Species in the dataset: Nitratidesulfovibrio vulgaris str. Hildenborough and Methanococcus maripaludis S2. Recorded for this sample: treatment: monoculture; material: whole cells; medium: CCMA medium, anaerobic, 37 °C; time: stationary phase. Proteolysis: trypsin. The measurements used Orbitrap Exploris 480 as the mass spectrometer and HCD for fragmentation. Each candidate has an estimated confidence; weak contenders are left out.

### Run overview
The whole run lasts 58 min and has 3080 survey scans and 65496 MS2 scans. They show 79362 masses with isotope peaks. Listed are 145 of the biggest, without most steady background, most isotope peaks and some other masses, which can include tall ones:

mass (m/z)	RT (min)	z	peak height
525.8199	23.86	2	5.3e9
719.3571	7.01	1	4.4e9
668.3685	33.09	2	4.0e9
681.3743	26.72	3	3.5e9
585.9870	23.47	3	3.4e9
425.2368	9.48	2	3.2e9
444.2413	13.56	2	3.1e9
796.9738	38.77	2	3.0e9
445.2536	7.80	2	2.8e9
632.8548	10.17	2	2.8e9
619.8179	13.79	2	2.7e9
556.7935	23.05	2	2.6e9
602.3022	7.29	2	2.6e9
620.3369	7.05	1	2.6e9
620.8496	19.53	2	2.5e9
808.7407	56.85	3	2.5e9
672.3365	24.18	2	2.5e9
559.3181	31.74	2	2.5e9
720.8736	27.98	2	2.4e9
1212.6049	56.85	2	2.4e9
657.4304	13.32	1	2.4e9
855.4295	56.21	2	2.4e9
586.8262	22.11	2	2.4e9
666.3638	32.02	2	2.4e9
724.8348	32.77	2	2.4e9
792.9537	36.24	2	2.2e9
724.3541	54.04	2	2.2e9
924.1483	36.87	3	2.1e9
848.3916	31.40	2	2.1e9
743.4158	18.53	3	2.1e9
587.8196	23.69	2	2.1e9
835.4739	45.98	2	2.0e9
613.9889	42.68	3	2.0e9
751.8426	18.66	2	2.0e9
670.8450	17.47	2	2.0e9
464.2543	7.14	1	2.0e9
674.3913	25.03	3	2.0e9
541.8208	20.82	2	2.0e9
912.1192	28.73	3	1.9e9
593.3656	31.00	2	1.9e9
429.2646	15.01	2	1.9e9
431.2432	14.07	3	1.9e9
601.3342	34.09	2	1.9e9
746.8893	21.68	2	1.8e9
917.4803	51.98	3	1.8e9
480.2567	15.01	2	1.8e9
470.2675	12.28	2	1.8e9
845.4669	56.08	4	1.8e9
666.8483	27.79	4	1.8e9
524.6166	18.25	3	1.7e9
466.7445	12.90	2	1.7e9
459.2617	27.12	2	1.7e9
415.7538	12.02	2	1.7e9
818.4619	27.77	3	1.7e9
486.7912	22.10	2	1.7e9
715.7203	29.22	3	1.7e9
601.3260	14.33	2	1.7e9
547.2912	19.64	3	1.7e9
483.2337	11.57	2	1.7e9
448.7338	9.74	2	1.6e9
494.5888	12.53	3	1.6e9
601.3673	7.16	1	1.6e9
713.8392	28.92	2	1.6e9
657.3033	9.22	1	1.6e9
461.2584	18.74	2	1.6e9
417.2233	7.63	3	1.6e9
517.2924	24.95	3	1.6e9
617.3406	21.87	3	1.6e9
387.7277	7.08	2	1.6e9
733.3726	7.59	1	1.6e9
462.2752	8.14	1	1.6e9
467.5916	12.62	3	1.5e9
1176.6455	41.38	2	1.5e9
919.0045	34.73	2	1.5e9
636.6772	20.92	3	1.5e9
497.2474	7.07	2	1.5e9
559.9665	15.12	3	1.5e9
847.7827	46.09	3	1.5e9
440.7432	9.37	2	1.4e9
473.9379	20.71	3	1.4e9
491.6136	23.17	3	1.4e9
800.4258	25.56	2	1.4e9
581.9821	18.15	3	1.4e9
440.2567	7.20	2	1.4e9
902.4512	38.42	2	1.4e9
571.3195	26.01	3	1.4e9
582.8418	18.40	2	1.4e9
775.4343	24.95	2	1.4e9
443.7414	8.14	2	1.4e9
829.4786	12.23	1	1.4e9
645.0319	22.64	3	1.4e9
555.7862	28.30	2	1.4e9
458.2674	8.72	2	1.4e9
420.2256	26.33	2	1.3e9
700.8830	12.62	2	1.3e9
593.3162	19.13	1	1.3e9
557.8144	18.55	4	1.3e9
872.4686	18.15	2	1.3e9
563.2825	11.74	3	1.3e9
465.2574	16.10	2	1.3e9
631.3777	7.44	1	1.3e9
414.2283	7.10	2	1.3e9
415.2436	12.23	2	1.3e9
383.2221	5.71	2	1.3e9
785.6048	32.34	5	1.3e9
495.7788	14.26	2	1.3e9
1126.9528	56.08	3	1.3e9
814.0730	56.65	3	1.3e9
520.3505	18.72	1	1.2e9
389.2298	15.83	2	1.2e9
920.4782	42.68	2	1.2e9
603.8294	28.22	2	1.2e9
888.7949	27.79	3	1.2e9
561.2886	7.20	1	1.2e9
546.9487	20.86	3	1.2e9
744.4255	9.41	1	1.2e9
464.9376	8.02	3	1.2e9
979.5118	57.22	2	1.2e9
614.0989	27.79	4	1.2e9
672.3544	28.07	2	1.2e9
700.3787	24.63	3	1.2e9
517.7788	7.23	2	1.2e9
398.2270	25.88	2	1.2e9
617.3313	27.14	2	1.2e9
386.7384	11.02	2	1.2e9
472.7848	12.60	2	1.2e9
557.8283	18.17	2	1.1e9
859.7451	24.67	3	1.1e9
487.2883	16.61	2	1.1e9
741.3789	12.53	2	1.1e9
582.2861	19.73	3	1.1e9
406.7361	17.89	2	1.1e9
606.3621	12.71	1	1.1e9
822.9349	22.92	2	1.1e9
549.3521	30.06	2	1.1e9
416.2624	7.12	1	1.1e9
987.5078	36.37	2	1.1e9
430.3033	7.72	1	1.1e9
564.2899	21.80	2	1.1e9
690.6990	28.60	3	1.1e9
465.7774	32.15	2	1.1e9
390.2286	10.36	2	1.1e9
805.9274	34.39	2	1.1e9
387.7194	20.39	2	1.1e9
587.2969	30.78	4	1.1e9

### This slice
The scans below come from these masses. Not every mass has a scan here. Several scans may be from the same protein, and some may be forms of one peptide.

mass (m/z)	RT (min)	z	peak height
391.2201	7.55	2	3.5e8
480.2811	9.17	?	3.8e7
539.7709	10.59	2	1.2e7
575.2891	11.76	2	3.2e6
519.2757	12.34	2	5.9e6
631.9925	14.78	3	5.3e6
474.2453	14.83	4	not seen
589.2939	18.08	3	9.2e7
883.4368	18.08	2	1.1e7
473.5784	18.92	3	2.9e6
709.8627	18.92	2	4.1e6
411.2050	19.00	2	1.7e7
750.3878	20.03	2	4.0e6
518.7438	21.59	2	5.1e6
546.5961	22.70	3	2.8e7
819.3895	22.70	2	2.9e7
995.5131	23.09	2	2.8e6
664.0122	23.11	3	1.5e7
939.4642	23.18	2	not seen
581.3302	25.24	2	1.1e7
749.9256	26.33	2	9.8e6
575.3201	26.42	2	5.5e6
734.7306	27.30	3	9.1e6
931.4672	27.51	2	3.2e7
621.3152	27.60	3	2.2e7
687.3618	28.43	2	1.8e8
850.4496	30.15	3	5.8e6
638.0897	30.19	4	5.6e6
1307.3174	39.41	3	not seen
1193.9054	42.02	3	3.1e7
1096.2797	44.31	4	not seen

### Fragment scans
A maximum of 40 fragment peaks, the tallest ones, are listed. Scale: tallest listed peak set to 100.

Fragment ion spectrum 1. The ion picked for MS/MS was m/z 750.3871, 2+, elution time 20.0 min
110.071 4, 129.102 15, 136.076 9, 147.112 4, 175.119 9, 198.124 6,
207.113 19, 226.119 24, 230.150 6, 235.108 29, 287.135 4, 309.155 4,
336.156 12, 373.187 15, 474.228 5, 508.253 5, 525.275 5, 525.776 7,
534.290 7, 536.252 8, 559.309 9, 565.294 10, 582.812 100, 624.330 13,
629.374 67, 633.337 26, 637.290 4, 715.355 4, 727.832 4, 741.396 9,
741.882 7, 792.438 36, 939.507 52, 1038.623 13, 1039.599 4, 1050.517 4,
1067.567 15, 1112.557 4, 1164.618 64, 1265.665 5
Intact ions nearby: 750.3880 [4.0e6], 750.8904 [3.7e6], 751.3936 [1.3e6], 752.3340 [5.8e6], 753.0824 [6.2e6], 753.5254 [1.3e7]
Peak assignments: no ion series assigned
Proposed peptide: unassigned

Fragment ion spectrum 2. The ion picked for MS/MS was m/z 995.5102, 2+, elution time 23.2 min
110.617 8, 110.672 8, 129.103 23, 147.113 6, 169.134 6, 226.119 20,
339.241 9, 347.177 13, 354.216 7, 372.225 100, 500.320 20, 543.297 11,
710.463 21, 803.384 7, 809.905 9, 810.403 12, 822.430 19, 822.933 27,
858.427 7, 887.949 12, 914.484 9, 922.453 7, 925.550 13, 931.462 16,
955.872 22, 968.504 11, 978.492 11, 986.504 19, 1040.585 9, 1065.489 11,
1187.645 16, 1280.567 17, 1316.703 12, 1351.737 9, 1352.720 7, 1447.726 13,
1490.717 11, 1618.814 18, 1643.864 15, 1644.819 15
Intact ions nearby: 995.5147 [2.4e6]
Peak assignments: y1 +K 147.113, y3 +PQ 372.225, y4 +K 500.320, y6 +PI 710.463, y8 +NT 925.550, y9 +D 1040.585, y10 +F 1187.645, y11 +E 1316.703, y12 +M 1447.726, y14 +PV 1643.864, y14^2 822.430, y15^2 +M 887.949, y16^2 +S 931.462, b3 +KSM 347.177, b5 +PV 543.297, b7 +ME 803.384, b9 +FD 1065.489, b11 +NT 1280.567, b13 +PI 1490.717, b14 +K 1618.814, b14^2 809.905, b15^2 +P 858.427, b16^2 +Q 922.453, y1-H2O 129.103, y3-H2O 354.216, precursor-H2O^2 986.504, int. PQ 226.119, int. PIK 339.241, b14^2+i 810.403, y14^2+i 822.933
Proposed peptide: KSMPVMEFDNTPIKPQK [high, 99%]

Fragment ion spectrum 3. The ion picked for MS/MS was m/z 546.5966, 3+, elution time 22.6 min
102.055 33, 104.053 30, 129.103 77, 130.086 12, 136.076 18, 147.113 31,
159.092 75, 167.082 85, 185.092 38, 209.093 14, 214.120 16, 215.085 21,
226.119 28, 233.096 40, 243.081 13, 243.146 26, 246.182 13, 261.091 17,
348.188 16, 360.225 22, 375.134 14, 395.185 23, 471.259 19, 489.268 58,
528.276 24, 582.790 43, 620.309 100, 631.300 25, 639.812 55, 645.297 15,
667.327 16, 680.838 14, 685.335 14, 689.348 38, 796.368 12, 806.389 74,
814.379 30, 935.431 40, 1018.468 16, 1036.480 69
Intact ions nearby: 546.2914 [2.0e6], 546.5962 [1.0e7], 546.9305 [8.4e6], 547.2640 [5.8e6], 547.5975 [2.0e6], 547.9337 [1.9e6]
Peak assignments: y1 +K 147.113, y2 +V 246.182, y3 +N 360.225, y4 +E 489.268, y5 +M 620.309, y6 +W 806.389, y7 +E 935.431, y8 +T 1036.480, y9^2 +K 582.790, y10^2 +N 639.812, y11^2 +V 689.348, b2 +EM 261.091, b8 1018.468, y1-H2O 129.103, y1-NH3 130.086, y4-H2O 471.259, y6-NH3^2 395.185, y10-NH3^2 631.300, y11-NH3^2 680.838, b2-H2O 243.081, b6-H2O 685.335, b7-H2O 814.379, a1 102.055, a2 233.096, int. VN 214.120, int. NK 243.146, int. MEN 375.134, imm M 104.053, imm W 159.092
Proposed peptide: EMVNKTEWMENVK [high, 99%]

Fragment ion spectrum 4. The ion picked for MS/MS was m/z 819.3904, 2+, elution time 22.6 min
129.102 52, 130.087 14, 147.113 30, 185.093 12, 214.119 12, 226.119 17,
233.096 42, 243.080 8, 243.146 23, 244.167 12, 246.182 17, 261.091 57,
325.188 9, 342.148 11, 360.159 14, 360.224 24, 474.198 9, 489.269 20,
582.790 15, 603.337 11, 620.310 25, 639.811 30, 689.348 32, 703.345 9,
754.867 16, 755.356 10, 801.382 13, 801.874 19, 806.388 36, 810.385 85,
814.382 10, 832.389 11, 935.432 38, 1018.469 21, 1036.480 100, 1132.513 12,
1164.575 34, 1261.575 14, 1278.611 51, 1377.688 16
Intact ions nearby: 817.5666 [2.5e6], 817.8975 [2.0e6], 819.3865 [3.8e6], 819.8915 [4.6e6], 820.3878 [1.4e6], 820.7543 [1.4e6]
The same neutral mass as scan 3, at another charge and at about the same time. Recurring here: scan 3's y4, y5, y6, y7, y8, y9^2, y10^2 and y11^2.
Peak assignments: y1 +K 147.113, y2 +V 246.182, y3 +N 360.224, y4 +E 489.269, y5 +M 620.310, y6 +W 806.388, y7 +E 935.432, y8 +T 1036.480, y9 +K 1164.575, y9^2 582.790, y10 +N 1278.611, y10^2 639.811, y11 +V 1377.688, y11^2 689.348, y12^2 +M 754.867, b2 +EM 261.091, b3 +V 360.159, b4 +N 474.198, b6 +KT 703.345, b7 +E 832.389, b8 +W 1018.469, y1-H2O 129.102, y1-NH3 130.087, b2-H2O 243.080, b3-H2O 342.148, b7-H2O 814.382, a2 233.096, precursor-H2O^2 810.385, int. VN 214.119, int. NK 243.146
Proposed peptide: EMVNKTEWMENVK [high, 99%]

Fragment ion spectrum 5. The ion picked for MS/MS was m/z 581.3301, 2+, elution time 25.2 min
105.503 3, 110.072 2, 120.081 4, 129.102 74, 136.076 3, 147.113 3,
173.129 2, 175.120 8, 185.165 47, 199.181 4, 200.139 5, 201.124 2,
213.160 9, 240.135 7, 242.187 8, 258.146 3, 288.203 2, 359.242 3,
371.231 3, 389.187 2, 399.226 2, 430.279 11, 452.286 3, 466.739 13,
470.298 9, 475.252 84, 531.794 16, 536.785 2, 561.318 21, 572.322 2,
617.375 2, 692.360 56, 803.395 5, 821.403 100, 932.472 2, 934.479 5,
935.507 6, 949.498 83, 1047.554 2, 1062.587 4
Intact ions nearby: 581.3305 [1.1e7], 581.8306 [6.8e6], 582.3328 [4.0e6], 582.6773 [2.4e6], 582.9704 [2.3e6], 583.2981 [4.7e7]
Peak assignments: y1 +R 175.120, y2 +L 288.203, y3 +A 359.242, y4 +A 430.279, y5 +M 561.318, y6 +M 692.360, y7 +E 821.403, y8 +K 949.498, y8^2 475.252, y9 +I 1062.587, y9^2 531.794, b2 +VI 213.160, b4 +KE 470.298, y7-H2O 803.395, y8-NH3 932.472, y8-NH3^2 466.739, b4-H2O 452.286, a2 185.165, precursor-H2O^2 572.322, int. KE-H2O 240.135, int. IK 242.187, int. KE 258.146, int. IKE 371.231, int. KEM 389.187
Proposed peptide: VIKEMMAALR [low, 50%]; alternatively VIKEMMAAIR [low, 50%]
The I/L forms fit the peaks equally well.

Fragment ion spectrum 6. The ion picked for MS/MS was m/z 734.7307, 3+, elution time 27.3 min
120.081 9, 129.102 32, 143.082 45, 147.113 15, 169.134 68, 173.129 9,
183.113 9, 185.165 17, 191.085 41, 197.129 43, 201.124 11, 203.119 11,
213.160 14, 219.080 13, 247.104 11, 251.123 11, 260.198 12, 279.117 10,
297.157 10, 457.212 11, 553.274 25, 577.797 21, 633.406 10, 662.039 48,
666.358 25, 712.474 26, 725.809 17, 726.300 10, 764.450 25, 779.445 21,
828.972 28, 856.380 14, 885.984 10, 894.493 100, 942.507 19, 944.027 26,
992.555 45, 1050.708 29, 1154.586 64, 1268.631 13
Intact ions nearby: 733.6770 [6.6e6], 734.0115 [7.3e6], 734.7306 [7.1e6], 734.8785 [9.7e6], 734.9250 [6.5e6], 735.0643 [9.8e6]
Peak assignments: y1 +K 147.113, y2 +I 260.198, y6 712.474, y9 +PIK 1050.708, y11^2 +NT 633.406, y13^2 +FD 764.450, y14^2 +E 828.972, y15^2 +M 894.493, y16^2 +V 944.027, y17^2 +P 992.555, y17^3 662.039, b2 +SM 219.080, y1-H2O 129.102, y15-NH3^2 885.984, a2 191.085, int. PVME 457.212, imm F 120.081
Proposed peptide: SMPVMEFDNTPIKPQKVIK [high, 99%]
Looks chimeric with: VTNPDYLITYNR (2+), giving b2 201.124, y4 553.274, y5 666.358, y6 779.445, y7 942.507, y9 1154.586, y10 1268.631

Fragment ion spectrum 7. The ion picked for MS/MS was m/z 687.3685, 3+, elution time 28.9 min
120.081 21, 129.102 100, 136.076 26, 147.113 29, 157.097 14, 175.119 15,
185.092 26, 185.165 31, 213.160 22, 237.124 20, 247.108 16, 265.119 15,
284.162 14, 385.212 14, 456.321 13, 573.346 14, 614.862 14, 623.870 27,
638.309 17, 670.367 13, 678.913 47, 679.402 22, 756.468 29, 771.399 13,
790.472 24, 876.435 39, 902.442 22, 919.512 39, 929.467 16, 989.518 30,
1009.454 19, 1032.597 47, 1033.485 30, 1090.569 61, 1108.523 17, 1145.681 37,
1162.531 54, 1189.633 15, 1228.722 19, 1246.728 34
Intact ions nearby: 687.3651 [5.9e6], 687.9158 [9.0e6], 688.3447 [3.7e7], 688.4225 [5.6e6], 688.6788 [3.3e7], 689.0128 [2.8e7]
Peak assignments: no ion series assigned
Proposed peptide: unassigned
Part of the spectrum fits: KTILETLKDSVK (2+), giving y1 147.113, b4 456.321, y7 790.472, y8 919.512, y9 1032.597, y10 1145.681, b11 1228.722, y11 1246.728

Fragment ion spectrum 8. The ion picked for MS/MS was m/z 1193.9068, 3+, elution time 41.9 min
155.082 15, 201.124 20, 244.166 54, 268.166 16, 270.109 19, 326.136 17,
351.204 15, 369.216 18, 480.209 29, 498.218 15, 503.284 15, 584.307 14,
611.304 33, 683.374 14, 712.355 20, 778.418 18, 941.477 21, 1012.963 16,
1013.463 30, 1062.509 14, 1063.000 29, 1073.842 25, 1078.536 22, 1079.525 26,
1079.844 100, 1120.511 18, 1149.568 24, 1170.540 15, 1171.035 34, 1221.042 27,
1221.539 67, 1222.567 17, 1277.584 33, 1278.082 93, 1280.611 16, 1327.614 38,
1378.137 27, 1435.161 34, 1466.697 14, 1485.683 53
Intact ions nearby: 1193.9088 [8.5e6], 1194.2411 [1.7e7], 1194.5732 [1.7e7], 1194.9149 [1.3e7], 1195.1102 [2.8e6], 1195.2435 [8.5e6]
Peak assignments: y2 +PK 244.166, y5 +TSA 503.284, y7 +FQ 778.418, y8 +Y 941.477, y9 +H 1078.536, y10 +A 1149.568, y11 +M 1280.611, y12 +W 1466.697, y17^2 1012.963, y18^2 +V 1062.509, y20^2 +TD 1170.540, y21^2 +T 1221.042, y22^2 +L 1277.584, y29^3 1079.525, b5 498.218, b6 +L 611.304, b7 +T 712.355, b3-H2O 326.136, b5-H2O 480.209, a2 201.124, int. PGL 268.166, int. DPG 270.109, int. PGLT 369.216, int. PGLTNT 584.307, y17^2+i 1013.463, y20^2+i 1171.035, y21^2+i 1221.539, y22^2+i 1278.082
Proposed peptide: EVDPGLTNTVLTTDVGQNQMWMAHYFQTSAPK [high, 99%]

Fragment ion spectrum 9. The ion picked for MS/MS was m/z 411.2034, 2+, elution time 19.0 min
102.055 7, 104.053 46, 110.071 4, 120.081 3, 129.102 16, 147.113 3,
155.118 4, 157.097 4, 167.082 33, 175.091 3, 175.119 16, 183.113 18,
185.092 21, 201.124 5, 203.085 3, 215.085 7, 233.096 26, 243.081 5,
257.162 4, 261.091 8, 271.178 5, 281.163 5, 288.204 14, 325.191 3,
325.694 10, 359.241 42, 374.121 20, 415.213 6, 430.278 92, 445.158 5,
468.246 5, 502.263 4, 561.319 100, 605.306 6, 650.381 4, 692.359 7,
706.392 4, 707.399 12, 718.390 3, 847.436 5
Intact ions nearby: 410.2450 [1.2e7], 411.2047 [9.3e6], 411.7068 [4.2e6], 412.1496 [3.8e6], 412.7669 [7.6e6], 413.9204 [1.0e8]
Peak assignments: y1 +R 175.119, y2 +L 288.204, y3 +A 359.241, y4 +A 430.278, y5 +M 561.319, y5^2 281.163, y6 +M 692.359, b2 +EM 261.091, y2-NH3 271.178, b2-H2O 243.081, b3-H2O 374.121, b4-H2O 445.158, a1 102.055, a2 233.096, int. MA-CO 175.091, int. MA 203.085, imm M 104.053
Proposed peptide: EMMAALR [low, 50%]; alternatively EMMAAIR [low, 50%]
The I/L forms fit the peaks equally well.

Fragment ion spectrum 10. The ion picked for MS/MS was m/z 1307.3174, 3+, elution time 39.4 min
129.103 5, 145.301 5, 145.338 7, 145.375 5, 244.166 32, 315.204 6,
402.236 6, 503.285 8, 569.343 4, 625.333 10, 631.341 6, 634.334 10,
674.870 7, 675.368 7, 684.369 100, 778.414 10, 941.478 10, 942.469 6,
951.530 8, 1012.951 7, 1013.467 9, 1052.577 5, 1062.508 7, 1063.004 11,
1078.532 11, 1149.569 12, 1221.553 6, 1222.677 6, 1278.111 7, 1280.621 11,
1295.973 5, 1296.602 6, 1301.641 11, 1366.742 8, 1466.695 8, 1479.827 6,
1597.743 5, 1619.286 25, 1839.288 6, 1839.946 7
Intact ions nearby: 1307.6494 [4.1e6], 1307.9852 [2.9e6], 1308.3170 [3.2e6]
Relative to scan 8, this peptide measures about 340.23 Da heavier. Recurring here: that scan's y7, y8, y9, y10, y11, y12, y17^2 and y18^2. Shifted by that mass: that scan's b6 to 951.530 (b9 here), b7 to 1052.577 (b10 here).
Peak assignments: y2 +PK 244.166, y3 +A 315.204, y4 +S 402.236, y5 +T 503.285, y6 +Q 631.341, y7 +F 778.414, y8 +Y 941.478, y9 +H 1078.532, y10 +A 1149.569, y11 +M 1280.621, y12 +W 1466.695, y13 +M 1597.743, y17^2 1012.951, y18^2 +V 1062.508, b5 569.343, b6 +D 684.369, b9 +PGL 951.530, b10 +T 1052.577, b12^2 +NT 634.334, b13 +V 1366.742, b14 +L 1479.827, y1-H2O 129.103, b12-H2O^2 625.333, b13-H2O^2 674.870, b13-NH3^2 675.368, precursor-NH3^3 1301.641, y18^2+i 1063.004
Proposed peptide: ALREVDPGLTNTVLTTDVGQNQMWMAHYFQTSAPK [high, 99%]

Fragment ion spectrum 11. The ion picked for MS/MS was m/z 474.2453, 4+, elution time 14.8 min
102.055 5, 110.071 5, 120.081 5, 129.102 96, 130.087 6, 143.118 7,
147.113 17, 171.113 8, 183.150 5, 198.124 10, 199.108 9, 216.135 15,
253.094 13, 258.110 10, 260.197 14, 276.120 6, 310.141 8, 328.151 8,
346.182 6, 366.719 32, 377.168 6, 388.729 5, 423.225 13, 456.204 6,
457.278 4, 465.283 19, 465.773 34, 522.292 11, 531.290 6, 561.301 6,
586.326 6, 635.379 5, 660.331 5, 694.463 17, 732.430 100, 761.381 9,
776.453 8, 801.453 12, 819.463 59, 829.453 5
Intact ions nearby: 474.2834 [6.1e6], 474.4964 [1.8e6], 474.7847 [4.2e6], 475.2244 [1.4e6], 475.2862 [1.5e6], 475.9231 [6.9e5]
Peak assignments: y1 +K 147.113, y1-H2O 129.102, y1-NH3 130.087, imm E 102.055
Proposed peptide: KEMVNKTEWMENVKK [low, 60%]
Looks chimeric with: KSPIVFEK (2+), giving b2 216.135, y3 423.225, y4 522.292, y5 635.379, y6 732.430, b7 801.453, y7 819.463

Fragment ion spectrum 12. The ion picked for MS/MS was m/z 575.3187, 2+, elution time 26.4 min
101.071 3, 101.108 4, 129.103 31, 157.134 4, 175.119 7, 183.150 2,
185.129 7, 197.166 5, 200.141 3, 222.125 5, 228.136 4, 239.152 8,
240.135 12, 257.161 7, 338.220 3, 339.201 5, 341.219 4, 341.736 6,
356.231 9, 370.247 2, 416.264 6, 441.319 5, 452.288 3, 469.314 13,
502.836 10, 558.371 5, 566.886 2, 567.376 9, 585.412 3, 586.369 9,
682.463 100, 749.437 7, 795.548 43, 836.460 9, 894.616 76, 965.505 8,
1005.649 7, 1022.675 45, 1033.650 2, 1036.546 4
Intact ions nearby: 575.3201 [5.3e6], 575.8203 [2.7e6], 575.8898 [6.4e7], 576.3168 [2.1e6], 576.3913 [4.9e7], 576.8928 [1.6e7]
Peak assignments: y1 +R 175.119, y4 +GAL 416.264, y6 +GI 586.369, y7 +Y 749.437, y8 +S 836.460, y9 +E 965.505, y10 +A 1036.546, b2 +LA 185.129, a2 157.134
Proposed peptide: LAESYGIGALR [fairly high, 90%]
Looks chimeric with: KQVLPAIIIR (2+), giving b2 257.161, b3 356.231, b4 469.314, y5 585.412, y6 682.463, y7 795.548, y8 894.616, y9 1022.675

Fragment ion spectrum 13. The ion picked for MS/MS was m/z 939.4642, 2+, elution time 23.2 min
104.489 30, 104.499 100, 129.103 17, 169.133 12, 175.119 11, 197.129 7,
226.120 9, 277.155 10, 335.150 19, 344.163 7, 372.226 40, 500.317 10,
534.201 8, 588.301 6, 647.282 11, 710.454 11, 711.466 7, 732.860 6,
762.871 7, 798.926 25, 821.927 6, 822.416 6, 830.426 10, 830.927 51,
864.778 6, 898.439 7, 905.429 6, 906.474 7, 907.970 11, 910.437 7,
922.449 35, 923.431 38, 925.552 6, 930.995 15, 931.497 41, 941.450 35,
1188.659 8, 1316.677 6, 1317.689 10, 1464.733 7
Compared with scan 2, the neutral mass is about 112.09 Da lighter. Recurring here: that scan's y3, y4, y6, y8 and y11.
Peak assignments: y3 +PQK 372.226, y4 +K 500.317, y6 +PI 710.454, y8 +NT 925.552, y11 +EFD 1316.677, y14^2 +PVM(ox) 830.426, y1-H2O 129.103, y14-NH3^2 821.927
Proposed peptide: SMPVM(ox)EFDNTPIKPQK [fairly high, 85%]

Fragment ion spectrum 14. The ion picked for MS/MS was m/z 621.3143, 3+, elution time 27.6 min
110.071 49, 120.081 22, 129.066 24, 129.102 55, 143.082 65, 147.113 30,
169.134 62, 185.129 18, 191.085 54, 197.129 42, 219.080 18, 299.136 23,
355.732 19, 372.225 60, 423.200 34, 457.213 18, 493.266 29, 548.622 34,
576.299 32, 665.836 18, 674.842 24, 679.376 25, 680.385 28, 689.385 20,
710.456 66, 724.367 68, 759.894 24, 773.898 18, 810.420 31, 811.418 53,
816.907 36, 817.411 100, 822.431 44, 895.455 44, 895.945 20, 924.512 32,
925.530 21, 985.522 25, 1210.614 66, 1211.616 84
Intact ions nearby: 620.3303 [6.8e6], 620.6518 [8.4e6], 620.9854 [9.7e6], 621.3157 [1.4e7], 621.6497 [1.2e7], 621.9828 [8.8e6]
Against scan 13, the neutral mass is about 15.99 Da lighter. Shared peaks include that scan's y3 and y6. Shifted by that mass, divided by the ion's charge: scan 13's y14^2 to 822.431.
Peak assignments: y1 +K 147.113, y3 +PQ 372.225, y6 +PIK 710.456, y6^2 355.732, y12^2 724.367, y13^2 +V 773.898, y14^2 +P 822.431, y14^3 548.622, b2 +SM 219.080, y1-H2O 129.102, a2 191.085, int. PVME 457.213, imm F 120.081
Proposed peptide: SMPVMEFDNTPIKPQK [fairly high, 90%]

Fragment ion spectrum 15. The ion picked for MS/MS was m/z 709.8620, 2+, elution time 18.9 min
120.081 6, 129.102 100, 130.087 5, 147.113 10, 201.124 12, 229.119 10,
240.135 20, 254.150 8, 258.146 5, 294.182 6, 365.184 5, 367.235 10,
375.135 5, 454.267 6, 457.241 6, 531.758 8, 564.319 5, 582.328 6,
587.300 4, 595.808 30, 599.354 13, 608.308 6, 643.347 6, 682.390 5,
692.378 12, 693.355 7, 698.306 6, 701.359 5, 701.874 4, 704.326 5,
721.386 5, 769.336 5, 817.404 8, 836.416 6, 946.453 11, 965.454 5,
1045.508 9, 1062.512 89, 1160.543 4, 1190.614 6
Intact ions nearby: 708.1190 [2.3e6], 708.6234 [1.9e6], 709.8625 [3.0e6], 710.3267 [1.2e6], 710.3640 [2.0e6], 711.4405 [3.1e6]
Peak assignments: y1 +K 147.113, y2 +F 294.182, y5 +NEA 608.308, y6 +I 721.386, y7 +D 836.416, y8 +E 965.454, y9 +P 1062.512, y9^2 531.758, y10 +K 1190.614, y10^2 595.808, b2 +VE 229.119, b4 +KP 454.267, y1-H2O 129.102, y1-NH3 130.087, y10-NH3^2 587.300, a2 201.124, int. EK-H2O 240.135, int. EK 258.146, imm F 120.081
Proposed peptide: VEKPEDINEAFK [high, 99%]
Looks chimeric with: MGADVEINDDNVK (2+), giving b4 375.135, y6 704.326, y7 817.404, y8 946.453, y10 1160.543

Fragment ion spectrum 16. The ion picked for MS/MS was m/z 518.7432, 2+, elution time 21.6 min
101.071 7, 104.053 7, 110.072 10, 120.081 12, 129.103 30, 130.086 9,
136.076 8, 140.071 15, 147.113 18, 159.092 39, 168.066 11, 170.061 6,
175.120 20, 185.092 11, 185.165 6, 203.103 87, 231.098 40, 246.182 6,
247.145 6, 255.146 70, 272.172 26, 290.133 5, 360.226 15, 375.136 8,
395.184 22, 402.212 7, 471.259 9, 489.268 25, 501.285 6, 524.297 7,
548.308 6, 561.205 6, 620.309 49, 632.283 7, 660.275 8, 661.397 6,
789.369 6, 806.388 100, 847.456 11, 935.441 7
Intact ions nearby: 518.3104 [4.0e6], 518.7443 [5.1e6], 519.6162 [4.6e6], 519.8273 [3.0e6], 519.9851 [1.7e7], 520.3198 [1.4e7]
Relative to scan 4, this peptide measures about 601.29 Da lighter. Shared peaks include that scan's y1, y2, y3, y4, y5 and y6. Moved by the same mass: that scan's b7 to 231.098 (b2 here).
Peak assignments: y1 +K 147.113, y2 +V 246.182, y3 +N 360.226, y4 +E 489.268, y5 +M 620.309, y6 +W 806.388, b2 +TE 231.098, y1-H2O 129.103, y1-NH3 130.086, y4-H2O 471.259, y6-NH3 789.369, y6-NH3^2 395.184, a2 203.103, int. MEN 375.136, imm M 104.053, imm W 159.092
Proposed peptide: TEWMENVK [high, 99%]

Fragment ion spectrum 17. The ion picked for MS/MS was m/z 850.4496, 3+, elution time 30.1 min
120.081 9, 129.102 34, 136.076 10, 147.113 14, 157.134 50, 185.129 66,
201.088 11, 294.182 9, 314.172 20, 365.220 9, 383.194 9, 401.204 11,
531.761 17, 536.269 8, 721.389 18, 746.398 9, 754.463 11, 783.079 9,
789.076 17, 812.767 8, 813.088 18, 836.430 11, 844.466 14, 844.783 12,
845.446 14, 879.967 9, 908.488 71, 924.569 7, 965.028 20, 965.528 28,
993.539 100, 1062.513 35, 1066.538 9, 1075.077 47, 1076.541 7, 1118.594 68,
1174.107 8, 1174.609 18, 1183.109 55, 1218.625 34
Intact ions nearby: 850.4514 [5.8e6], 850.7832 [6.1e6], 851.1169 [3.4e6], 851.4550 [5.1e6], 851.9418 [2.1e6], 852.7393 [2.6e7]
Relative to scan 15, the neutral mass is about 1130.62 Da heavier. Recurring here: scan 15's y1, y2, y6, y9 and y9^2.
Peak assignments: y1 +K 147.113, y2 +F 294.182, y3 +A 365.220, y6 +INE 721.389, y9 +PED 1062.513, y9^2 531.761, y15^2 879.967, y16^2 +G 908.488, y17^2 +I 965.028, y18^2 +G 993.539, y19^2 +Y 1075.077, y20^2 +S 1118.594, y21^2 +E 1183.109, y21^3 789.076, y22^2 +A 1218.625, b2 +LA 185.129, b3 +E 314.172, b4 +S 401.204, y1-H2O 129.102, y21-H2O^2 1174.107, b4-H2O 383.194, a2 157.134, int. AE 201.088, imm F 120.081, imm Y 136.076, y17^2+i 965.528, y21-H2O^2+i 1174.609
Proposed peptide: LAESYGIGALRVEKPEDINEAFK [high, 99%]

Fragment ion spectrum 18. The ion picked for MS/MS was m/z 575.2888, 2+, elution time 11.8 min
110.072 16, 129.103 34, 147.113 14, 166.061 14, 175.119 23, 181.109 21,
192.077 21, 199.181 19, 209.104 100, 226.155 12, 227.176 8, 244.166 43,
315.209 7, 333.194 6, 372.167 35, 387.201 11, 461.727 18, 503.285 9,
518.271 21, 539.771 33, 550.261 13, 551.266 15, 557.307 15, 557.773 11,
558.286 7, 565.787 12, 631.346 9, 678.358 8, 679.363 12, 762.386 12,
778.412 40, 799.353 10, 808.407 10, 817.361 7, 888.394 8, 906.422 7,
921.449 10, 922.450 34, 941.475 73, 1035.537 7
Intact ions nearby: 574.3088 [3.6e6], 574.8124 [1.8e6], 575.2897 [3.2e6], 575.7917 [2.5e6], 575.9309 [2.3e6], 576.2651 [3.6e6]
Relative to scan 8, this peptide measures about 2430.14 Da lighter. Shared peaks include that scan's y2, y5, y7 and y8.
Peak assignments: y1 +K 147.113, y2 +P 244.166, y5 +TSA 503.285, y6 +Q 631.346, y7 +F 778.412, y8 +Y 941.475, y9^2 +H 539.771, b2 +AH 209.104, b3 +Y 372.167, y1-H2O 129.103, y2-H2O 226.155, b7-H2O 817.361, b8-H2O 888.394, a2 181.109, imm H 110.072
Proposed peptide: AHYFQTSAPK [high, 99%]

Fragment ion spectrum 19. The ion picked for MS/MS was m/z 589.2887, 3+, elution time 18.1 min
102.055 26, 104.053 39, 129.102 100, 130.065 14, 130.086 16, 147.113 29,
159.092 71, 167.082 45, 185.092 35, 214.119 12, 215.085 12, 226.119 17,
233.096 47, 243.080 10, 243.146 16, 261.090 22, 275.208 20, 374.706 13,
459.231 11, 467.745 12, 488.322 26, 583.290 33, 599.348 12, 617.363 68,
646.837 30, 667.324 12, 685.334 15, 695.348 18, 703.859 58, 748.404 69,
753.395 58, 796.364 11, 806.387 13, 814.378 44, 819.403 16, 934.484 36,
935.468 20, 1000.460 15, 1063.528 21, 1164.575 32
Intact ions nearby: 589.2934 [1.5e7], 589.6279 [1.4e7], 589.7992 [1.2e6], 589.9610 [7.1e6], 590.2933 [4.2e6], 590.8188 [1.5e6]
Against scan 3, the neutral mass is about 128.08 Da heavier. Shared peaks include scan 3's b2 and y1. Moved by the same mass, divided by the ion's charge: scan 3's y6 to 934.484 (y7 here), y7 to 1063.528 (y8 here), y8 to 1164.575 (y9 here), y9^2 to 646.837 (y10^2 here), y10^2 to 703.859 (y11^2 here).
Peak assignments: y1 +K 147.113, y2 +K 275.208, y4 +NV 488.322, y5 +E 617.363, y6 +M 748.404, y6^2 374.706, y7 +W 934.484, y7^2 467.745, y8 +E 1063.528, y9 +T 1164.575, y10^2 +K 646.837, y11^2 +N 703.859, y12^2 +V 753.395, b2 +EM 261.090, y1-H2O 129.102, y1-NH3 130.086, y5-H2O 599.348, y7-NH3^2 459.231, y11-NH3^2 695.348, b2-H2O 243.080, b6-H2O 685.334, b7-H2O 814.378, b8-H2O 1000.460, a1 102.055, a2 233.096, precursor-H2O^3 583.290, int. VN 214.119, int. NK 243.146, imm M 104.053, imm W 159.092
Proposed peptide: EMVNKTEWMENVKK [fairly high, 90%]

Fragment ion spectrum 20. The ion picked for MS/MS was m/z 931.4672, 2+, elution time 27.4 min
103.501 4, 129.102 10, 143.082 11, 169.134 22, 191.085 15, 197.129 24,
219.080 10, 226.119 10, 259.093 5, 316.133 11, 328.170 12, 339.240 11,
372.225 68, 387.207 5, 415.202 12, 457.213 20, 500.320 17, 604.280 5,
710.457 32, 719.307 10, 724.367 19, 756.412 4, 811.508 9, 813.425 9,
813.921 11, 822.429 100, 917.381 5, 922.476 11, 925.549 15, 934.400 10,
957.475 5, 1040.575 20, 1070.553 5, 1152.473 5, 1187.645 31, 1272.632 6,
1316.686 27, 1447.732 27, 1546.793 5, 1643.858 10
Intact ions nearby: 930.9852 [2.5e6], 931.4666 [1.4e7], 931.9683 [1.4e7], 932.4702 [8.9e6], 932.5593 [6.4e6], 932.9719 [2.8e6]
Same neutral mass as scan 14, in a different charge state and at about the same time. Recurring here: scan 14's b2, y3, y6, y12^2 and y14^2.
Peak assignments: y3 +PQK 372.225, y4 +K 500.320, y6 +PI 710.457, y7 +T 811.508, y8 +N 925.549, y9 +D 1040.575, y10 +F 1187.645, y11 +E 1316.686, y12 +M 1447.732, y12^2 724.367, y13 +V 1546.793, y14 +P 1643.858, y14^2 822.429, b2 +SM 219.080, b3 +P 316.133, b4 +V 415.202, b10 1152.473, y1-H2O 129.102, y14-H2O^2 813.425, y14-NH3^2 813.921, a2 191.085, a4 387.207, int. PV-CO 169.134, int. PV 197.129, int. PQ 226.119, int. MPV 328.170, int. PIK 339.240, int. PVME 457.213, int. PVMEF 604.280, int. PVMEFD 719.307
Proposed peptide: SMPVMEFDNTPIKPQK [high, 99%]

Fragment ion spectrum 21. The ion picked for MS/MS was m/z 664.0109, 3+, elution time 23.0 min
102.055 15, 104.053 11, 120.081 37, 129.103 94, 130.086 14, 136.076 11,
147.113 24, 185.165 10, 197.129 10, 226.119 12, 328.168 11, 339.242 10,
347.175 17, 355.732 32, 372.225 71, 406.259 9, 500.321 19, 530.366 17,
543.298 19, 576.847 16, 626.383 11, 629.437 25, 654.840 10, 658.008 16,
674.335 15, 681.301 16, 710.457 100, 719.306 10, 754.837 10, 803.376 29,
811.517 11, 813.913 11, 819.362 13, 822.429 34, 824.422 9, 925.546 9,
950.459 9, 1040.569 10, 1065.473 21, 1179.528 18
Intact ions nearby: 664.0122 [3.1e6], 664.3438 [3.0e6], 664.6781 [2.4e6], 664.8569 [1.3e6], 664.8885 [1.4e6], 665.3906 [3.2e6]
Same neutral mass as scan 2, at another charge and at about the same time. Shared peaks include scan 2's b9, y1, y3, y4, y6, y8, y9 and y14^2.
Peak assignments: y1 +K 147.113, y3 +PQ 372.225, y4 +K 500.321, y6 +PI 710.457, y6^2 355.732, y7 +T 811.517, y7^2 406.259, y8 +N 925.546, y9 +D 1040.569, y14^2 822.429, b3 +KSM 347.175, b5 +PV 543.298, b6 +M 674.335, b7 +E 803.376, b8 +F 950.459, b9 +D 1065.473, b10 +N 1179.528, y1-H2O 129.103, y1-NH3 130.086, y14-NH3^2 813.913, precursor-H2O^3 658.008, int. PV 197.129, int. PQ 226.119, int. MPV 328.168, int. PIK 339.242, int. PVMEFD 719.306, imm E 102.055, imm M 104.053, imm F 120.081
Proposed peptide: KSMPVMEFDNTPIKPQK [high, 99%]

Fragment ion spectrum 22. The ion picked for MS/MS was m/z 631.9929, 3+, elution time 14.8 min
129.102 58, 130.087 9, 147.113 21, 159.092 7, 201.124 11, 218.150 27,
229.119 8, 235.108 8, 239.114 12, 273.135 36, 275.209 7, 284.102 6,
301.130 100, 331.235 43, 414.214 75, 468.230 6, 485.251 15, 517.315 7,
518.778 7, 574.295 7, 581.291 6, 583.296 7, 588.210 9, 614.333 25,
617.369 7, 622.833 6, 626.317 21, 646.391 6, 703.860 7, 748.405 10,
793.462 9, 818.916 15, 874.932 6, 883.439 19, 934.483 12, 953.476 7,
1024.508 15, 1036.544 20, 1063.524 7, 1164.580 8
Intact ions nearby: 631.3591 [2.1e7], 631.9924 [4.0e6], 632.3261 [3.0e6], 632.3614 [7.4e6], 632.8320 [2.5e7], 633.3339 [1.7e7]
Compared with scan 19, the neutral mass is about 128.11 Da heavier. The peaks in common include that scan's y1, y2, y5, y6, y7, y8, y9 and y11^2.
Peak assignments: y1 +K 147.113, y2 +K 275.209, y5 +ENV 617.369, y6 +M 748.405, y7 +W 934.483, y8 +E 1063.524, y9 +T 1164.580, y11^2 +NK 703.860, y13^2 +MV 818.916, y14^2 +E 883.439, y1-H2O 129.102, y1-NH3 130.087, y14-NH3^2 874.932, precursor-NH3^3 626.317, imm W 159.092
Proposed peptide: KEMVNKTEWMENVKK [high, 99%]

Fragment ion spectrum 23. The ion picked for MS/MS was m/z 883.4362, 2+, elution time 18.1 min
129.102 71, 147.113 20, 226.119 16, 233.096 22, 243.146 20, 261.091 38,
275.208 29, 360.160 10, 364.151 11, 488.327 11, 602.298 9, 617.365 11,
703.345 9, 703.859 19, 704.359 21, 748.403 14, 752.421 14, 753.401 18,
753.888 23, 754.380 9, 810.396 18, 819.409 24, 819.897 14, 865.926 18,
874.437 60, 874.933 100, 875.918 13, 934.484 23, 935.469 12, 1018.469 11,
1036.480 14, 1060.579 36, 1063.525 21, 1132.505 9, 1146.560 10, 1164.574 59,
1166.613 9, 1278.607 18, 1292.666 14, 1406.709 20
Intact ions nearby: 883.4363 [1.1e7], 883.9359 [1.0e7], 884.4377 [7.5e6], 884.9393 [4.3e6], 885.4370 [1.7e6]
The same neutral mass as scan 19, at another charge and at about the same time. Shared peaks include that scan's y2, y5, y6, y7, y8, y9, y11^2 and y12^2.
Peak assignments: y1 +K 147.113, y2 +K 275.208, y5 +ENV 617.365, y6 +M 748.403, y7 +W 934.484, y8 +E 1063.525, y9 +T 1164.574, y10 +K 1292.666, y11 +N 1406.709, y11^2 703.859, y12^2 +V 753.401, b2 +EM 261.091, b3 +V 360.160, b5 +NK 602.298, b6 +T 703.345, b8 +EW 1018.469, y1-H2O 129.102, y9-H2O 1146.560, a2 233.096, precursor-H2O^2 874.437, int. NK 243.146, y11^2+i 704.359, precursor-H2O^2+i 874.933
Proposed peptide: EMVNKTEWMENVKK [high, 99%]

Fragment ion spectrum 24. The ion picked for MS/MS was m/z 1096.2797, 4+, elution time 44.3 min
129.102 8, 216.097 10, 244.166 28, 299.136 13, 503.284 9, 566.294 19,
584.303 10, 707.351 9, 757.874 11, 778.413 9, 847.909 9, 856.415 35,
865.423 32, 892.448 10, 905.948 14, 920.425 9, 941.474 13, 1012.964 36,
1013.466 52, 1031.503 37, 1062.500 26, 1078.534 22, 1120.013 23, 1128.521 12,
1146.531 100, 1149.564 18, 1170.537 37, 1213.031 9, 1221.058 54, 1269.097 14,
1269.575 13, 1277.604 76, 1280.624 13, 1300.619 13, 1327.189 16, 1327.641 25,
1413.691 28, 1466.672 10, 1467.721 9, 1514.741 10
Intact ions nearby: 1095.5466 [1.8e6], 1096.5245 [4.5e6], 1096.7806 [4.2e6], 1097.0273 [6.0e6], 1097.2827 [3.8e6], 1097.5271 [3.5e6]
Against scan 10, the neutral mass is about 462.16 Da heavier. The peaks in common include scan 10's y5, y7, y8, y9, y10, y11, y17^2 and y18^2. Shifted by that mass, divided by the ion's charge: scan 10's b5 to 1031.503 (b9 here), b6 to 1146.531 (b10 here), b9 to 1413.691 (b13 here), b10 to 1514.741 (b14 here), b12^2 to 865.423 (b16^2 here).
Peak assignments: y2 +PK 244.166, y5 +TSA 503.284, y7 +FQ 778.413, y8 +Y 941.474, y9 +H 1078.534, y10 +A 1149.564, y11 +M 1280.624, y15^2 920.425, y17^2 +GQ 1012.964, y18^2 +V 1062.500, y19^2 +D 1120.013, y20^2 +T 1170.537, y21^2 +T 1221.058, y22^2 +L 1277.604, b9 1031.503, b10 +D 1146.531, b12 +PG 1300.619, b13 +L 1413.691, b13^2 707.351, b14 +T 1514.741, b14^2 757.874, b16^2 +NT 865.423, b35^3 1327.641, y1-H2O 129.102, y22-NH3^2 1269.097, b10-H2O 1128.521, b16-H2O^2 856.415, b17-H2O^2 905.948, int. TN 216.097, int. PGLTNT 584.303, y17^2+i 1013.466
Proposed peptide: EMMAALREVDPGLTNTVLTTDVGQNQMWMAHYFQTSAPK [high, 99%]

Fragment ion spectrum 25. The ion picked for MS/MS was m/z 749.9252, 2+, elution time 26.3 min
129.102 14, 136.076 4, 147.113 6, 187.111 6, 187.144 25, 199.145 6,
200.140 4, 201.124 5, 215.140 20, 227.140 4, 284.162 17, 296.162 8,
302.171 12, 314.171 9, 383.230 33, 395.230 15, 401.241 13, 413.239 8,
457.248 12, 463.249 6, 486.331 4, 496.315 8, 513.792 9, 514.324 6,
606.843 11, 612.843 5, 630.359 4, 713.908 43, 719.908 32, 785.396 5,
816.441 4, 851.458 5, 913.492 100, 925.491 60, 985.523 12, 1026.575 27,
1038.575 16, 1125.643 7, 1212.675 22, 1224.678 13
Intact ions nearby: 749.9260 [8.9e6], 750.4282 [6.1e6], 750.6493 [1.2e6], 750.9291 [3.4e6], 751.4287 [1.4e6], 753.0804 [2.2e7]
Peak assignments: no ion series assigned
Proposed peptide: no confident match

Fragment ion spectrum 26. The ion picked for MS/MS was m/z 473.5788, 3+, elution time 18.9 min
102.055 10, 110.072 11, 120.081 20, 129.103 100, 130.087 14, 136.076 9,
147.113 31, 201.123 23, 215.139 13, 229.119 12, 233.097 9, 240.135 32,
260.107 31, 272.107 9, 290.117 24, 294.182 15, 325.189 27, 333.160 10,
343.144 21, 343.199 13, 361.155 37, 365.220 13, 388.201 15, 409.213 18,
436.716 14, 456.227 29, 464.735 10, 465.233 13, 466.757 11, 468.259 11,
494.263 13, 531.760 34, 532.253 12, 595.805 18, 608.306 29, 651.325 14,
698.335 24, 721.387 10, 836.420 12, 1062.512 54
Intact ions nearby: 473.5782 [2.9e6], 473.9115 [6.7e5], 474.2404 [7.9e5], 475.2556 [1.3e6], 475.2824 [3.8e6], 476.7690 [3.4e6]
Same neutral mass as scan 15, at another charge and at about the same time. The peaks in common include that scan's y1, y2, y5, y6, y7, y9, y9^2 and y10^2.
Peak assignments: y1 +K 147.113, y2 +F 294.182, y3 +A 365.220, y4 +E 494.263, y5 +N 608.306, y6 +I 721.387, y7 +D 836.420, y9 +PE 1062.512, y9^2 531.760, y10^2 +K 595.805, b2 +VE 229.119, b6 698.335, y1-H2O 129.103, y1-NH3 130.087, y11-H2O^2 651.325, a2 201.123, imm E 102.055, imm F 120.081
Proposed peptide: VEKPEDINEAFK [high, 99%]

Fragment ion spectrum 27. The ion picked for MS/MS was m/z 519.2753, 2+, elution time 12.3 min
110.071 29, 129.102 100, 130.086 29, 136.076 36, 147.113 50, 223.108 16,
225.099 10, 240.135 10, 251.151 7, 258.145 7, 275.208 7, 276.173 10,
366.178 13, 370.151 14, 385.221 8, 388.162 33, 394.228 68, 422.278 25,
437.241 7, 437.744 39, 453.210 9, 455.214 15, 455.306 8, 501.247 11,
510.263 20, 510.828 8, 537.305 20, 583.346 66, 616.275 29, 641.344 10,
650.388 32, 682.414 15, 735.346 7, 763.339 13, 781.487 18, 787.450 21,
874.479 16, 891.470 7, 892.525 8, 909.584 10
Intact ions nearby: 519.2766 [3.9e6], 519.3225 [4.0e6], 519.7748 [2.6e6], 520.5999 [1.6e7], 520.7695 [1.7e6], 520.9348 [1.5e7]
Peak assignments: no ion series assigned
Proposed peptide: no reliable match

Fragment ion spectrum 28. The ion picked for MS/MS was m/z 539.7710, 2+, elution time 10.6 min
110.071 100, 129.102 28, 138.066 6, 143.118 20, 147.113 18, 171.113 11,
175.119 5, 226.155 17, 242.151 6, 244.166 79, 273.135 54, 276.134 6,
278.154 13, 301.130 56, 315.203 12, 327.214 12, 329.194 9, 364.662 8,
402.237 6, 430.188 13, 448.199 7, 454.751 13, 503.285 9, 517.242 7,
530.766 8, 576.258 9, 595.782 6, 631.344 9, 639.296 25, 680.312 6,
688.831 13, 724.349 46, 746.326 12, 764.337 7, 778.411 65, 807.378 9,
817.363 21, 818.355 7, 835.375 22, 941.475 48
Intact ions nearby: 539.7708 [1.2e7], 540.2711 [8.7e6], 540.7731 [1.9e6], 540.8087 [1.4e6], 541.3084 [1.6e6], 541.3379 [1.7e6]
Relative to scan 18, the neutral mass is about 71.04 Da lighter. Shared peaks include that scan's y1, y2, y5, y6, y7 and y8. Moved by the same mass: scan 18's b3 to 301.130 (b2 here).
Peak assignments: y1 +K 147.113, y2 +P 244.166, y3 +A 315.203, y4 +S 402.237, y5 +T 503.285, y6 +Q 631.344, y7 +F 778.411, y8 +Y 941.475, b2 +HY 301.130, b3 +F 448.199, b4 +Q 576.258, b6 +TS 764.337, b7 +A 835.375, y1-H2O 129.102, y2-H2O 226.155, b3-H2O 430.188, b6-H2O 746.326, b7-H2O 817.363, b7-NH3 818.355, a2 273.135, a7 807.378, precursor-H2O^2 530.766, int. FQ 276.134, imm H 110.071
Proposed peptide: HYFQTSAPK [high, 99%]

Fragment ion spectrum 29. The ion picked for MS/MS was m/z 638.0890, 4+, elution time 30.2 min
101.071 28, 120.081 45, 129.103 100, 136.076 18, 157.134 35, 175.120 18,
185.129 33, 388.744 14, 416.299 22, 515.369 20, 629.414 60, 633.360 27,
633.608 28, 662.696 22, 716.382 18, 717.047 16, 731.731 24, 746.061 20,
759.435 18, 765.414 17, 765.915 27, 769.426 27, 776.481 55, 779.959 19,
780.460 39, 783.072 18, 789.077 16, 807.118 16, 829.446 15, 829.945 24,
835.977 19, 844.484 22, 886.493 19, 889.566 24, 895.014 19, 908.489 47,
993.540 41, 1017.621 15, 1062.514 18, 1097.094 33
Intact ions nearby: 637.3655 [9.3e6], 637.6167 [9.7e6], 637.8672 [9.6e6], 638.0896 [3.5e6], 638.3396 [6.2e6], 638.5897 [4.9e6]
The same neutral mass as scan 17, at another charge and at about the same time. Shared peaks include that scan's b2, y9, y16^2, y18^2 and y21^3.
Peak assignments: y9 1062.514, y16^2 908.489, y18^2 +GI 993.540, y18^3 662.696, y19^3 +Y 717.047, y20^3 +S 746.061, y21^3 +E 789.077, b2 +LA 185.129, y1-H2O 129.103, a2 157.134, imm F 120.081, imm Y 136.076
Proposed peptide: LAESYGIGALRVEKPEDINEAFK [fairly high, 90%]
Looks chimeric with: KLISDTTTQGGKEAVQLFNVLKR (4+), giving y1 175.120, y3 416.299, y4 515.369, y5 629.414, y6 776.481, y7 889.566, y8 1017.621

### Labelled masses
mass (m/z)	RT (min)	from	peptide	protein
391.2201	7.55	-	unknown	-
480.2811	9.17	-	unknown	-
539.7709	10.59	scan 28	HYFQTSAPK	ilvB
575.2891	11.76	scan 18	AHYFQTSAPK	ilvB
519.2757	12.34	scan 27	unknown	-
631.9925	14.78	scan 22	KEMVNKTEWMENVKK	ilvB
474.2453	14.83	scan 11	KEMVNKTEWMENVKK (uncertain)	ilvB, if the peptide is right
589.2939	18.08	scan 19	EMVNKTEWMENVKK	ilvB
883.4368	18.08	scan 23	EMVNKTEWMENVKK	ilvB
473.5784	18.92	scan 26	VEKPEDINEAFK	ilvB
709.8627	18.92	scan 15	VEKPEDINEAFK	ilvB
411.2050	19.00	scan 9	EMMAALR (I or L uncertain)	ilvB
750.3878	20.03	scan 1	unknown	-
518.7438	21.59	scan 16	TEWMENVK	ilvB
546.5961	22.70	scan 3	EMVNKTEWMENVK	ilvB
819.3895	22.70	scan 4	EMVNKTEWMENVK	ilvB
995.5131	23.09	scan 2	KSMPVMEFDNTPIKPQK	ilvB
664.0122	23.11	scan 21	KSMPVMEFDNTPIKPQK	ilvB
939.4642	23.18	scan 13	SMPVM(ox)EFDNTPIKPQK	ilvB
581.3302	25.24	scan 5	VIKEMMAALR (I or L uncertain)	ilvB
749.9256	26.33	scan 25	unknown	-
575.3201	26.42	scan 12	LAESYGIGALR	ilvB
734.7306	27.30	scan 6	SMPVMEFDNTPIKPQKVIK	ilvB
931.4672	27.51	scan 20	SMPVMEFDNTPIKPQK	ilvB
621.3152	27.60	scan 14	SMPVMEFDNTPIKPQK	ilvB
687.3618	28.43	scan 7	unknown	-
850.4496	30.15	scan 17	LAESYGIGALRVEKPEDINEAFK	ilvB
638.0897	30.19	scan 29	LAESYGIGALRVEKPEDINEAFK	ilvB
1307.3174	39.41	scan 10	ALREVDPGLTNTVLTTDVGQNQMWMAHYFQTSAPK	ilvB
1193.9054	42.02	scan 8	EVDPGLTNTVLTTDVGQNQMWMAHYFQTSAPK	ilvB
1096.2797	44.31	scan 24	EMMAALREVDPGLTNTVLTTDVGQNQMWMAHYFQTSAPK	ilvB

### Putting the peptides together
- Scans 2, 3, 4, 5, 6, 8, 9, 10, 12, 13, 14, 15, 16, 17, 18, 19, 20, 21, 22, 23, 24, 26, 28 and 29: 17 peptides of Acetolactate synthase (ilvB, Q6LZH8). These scans cover residues 335-349, 353-411 and 506-528 of its 587 residues. Scan 11 may belong here too.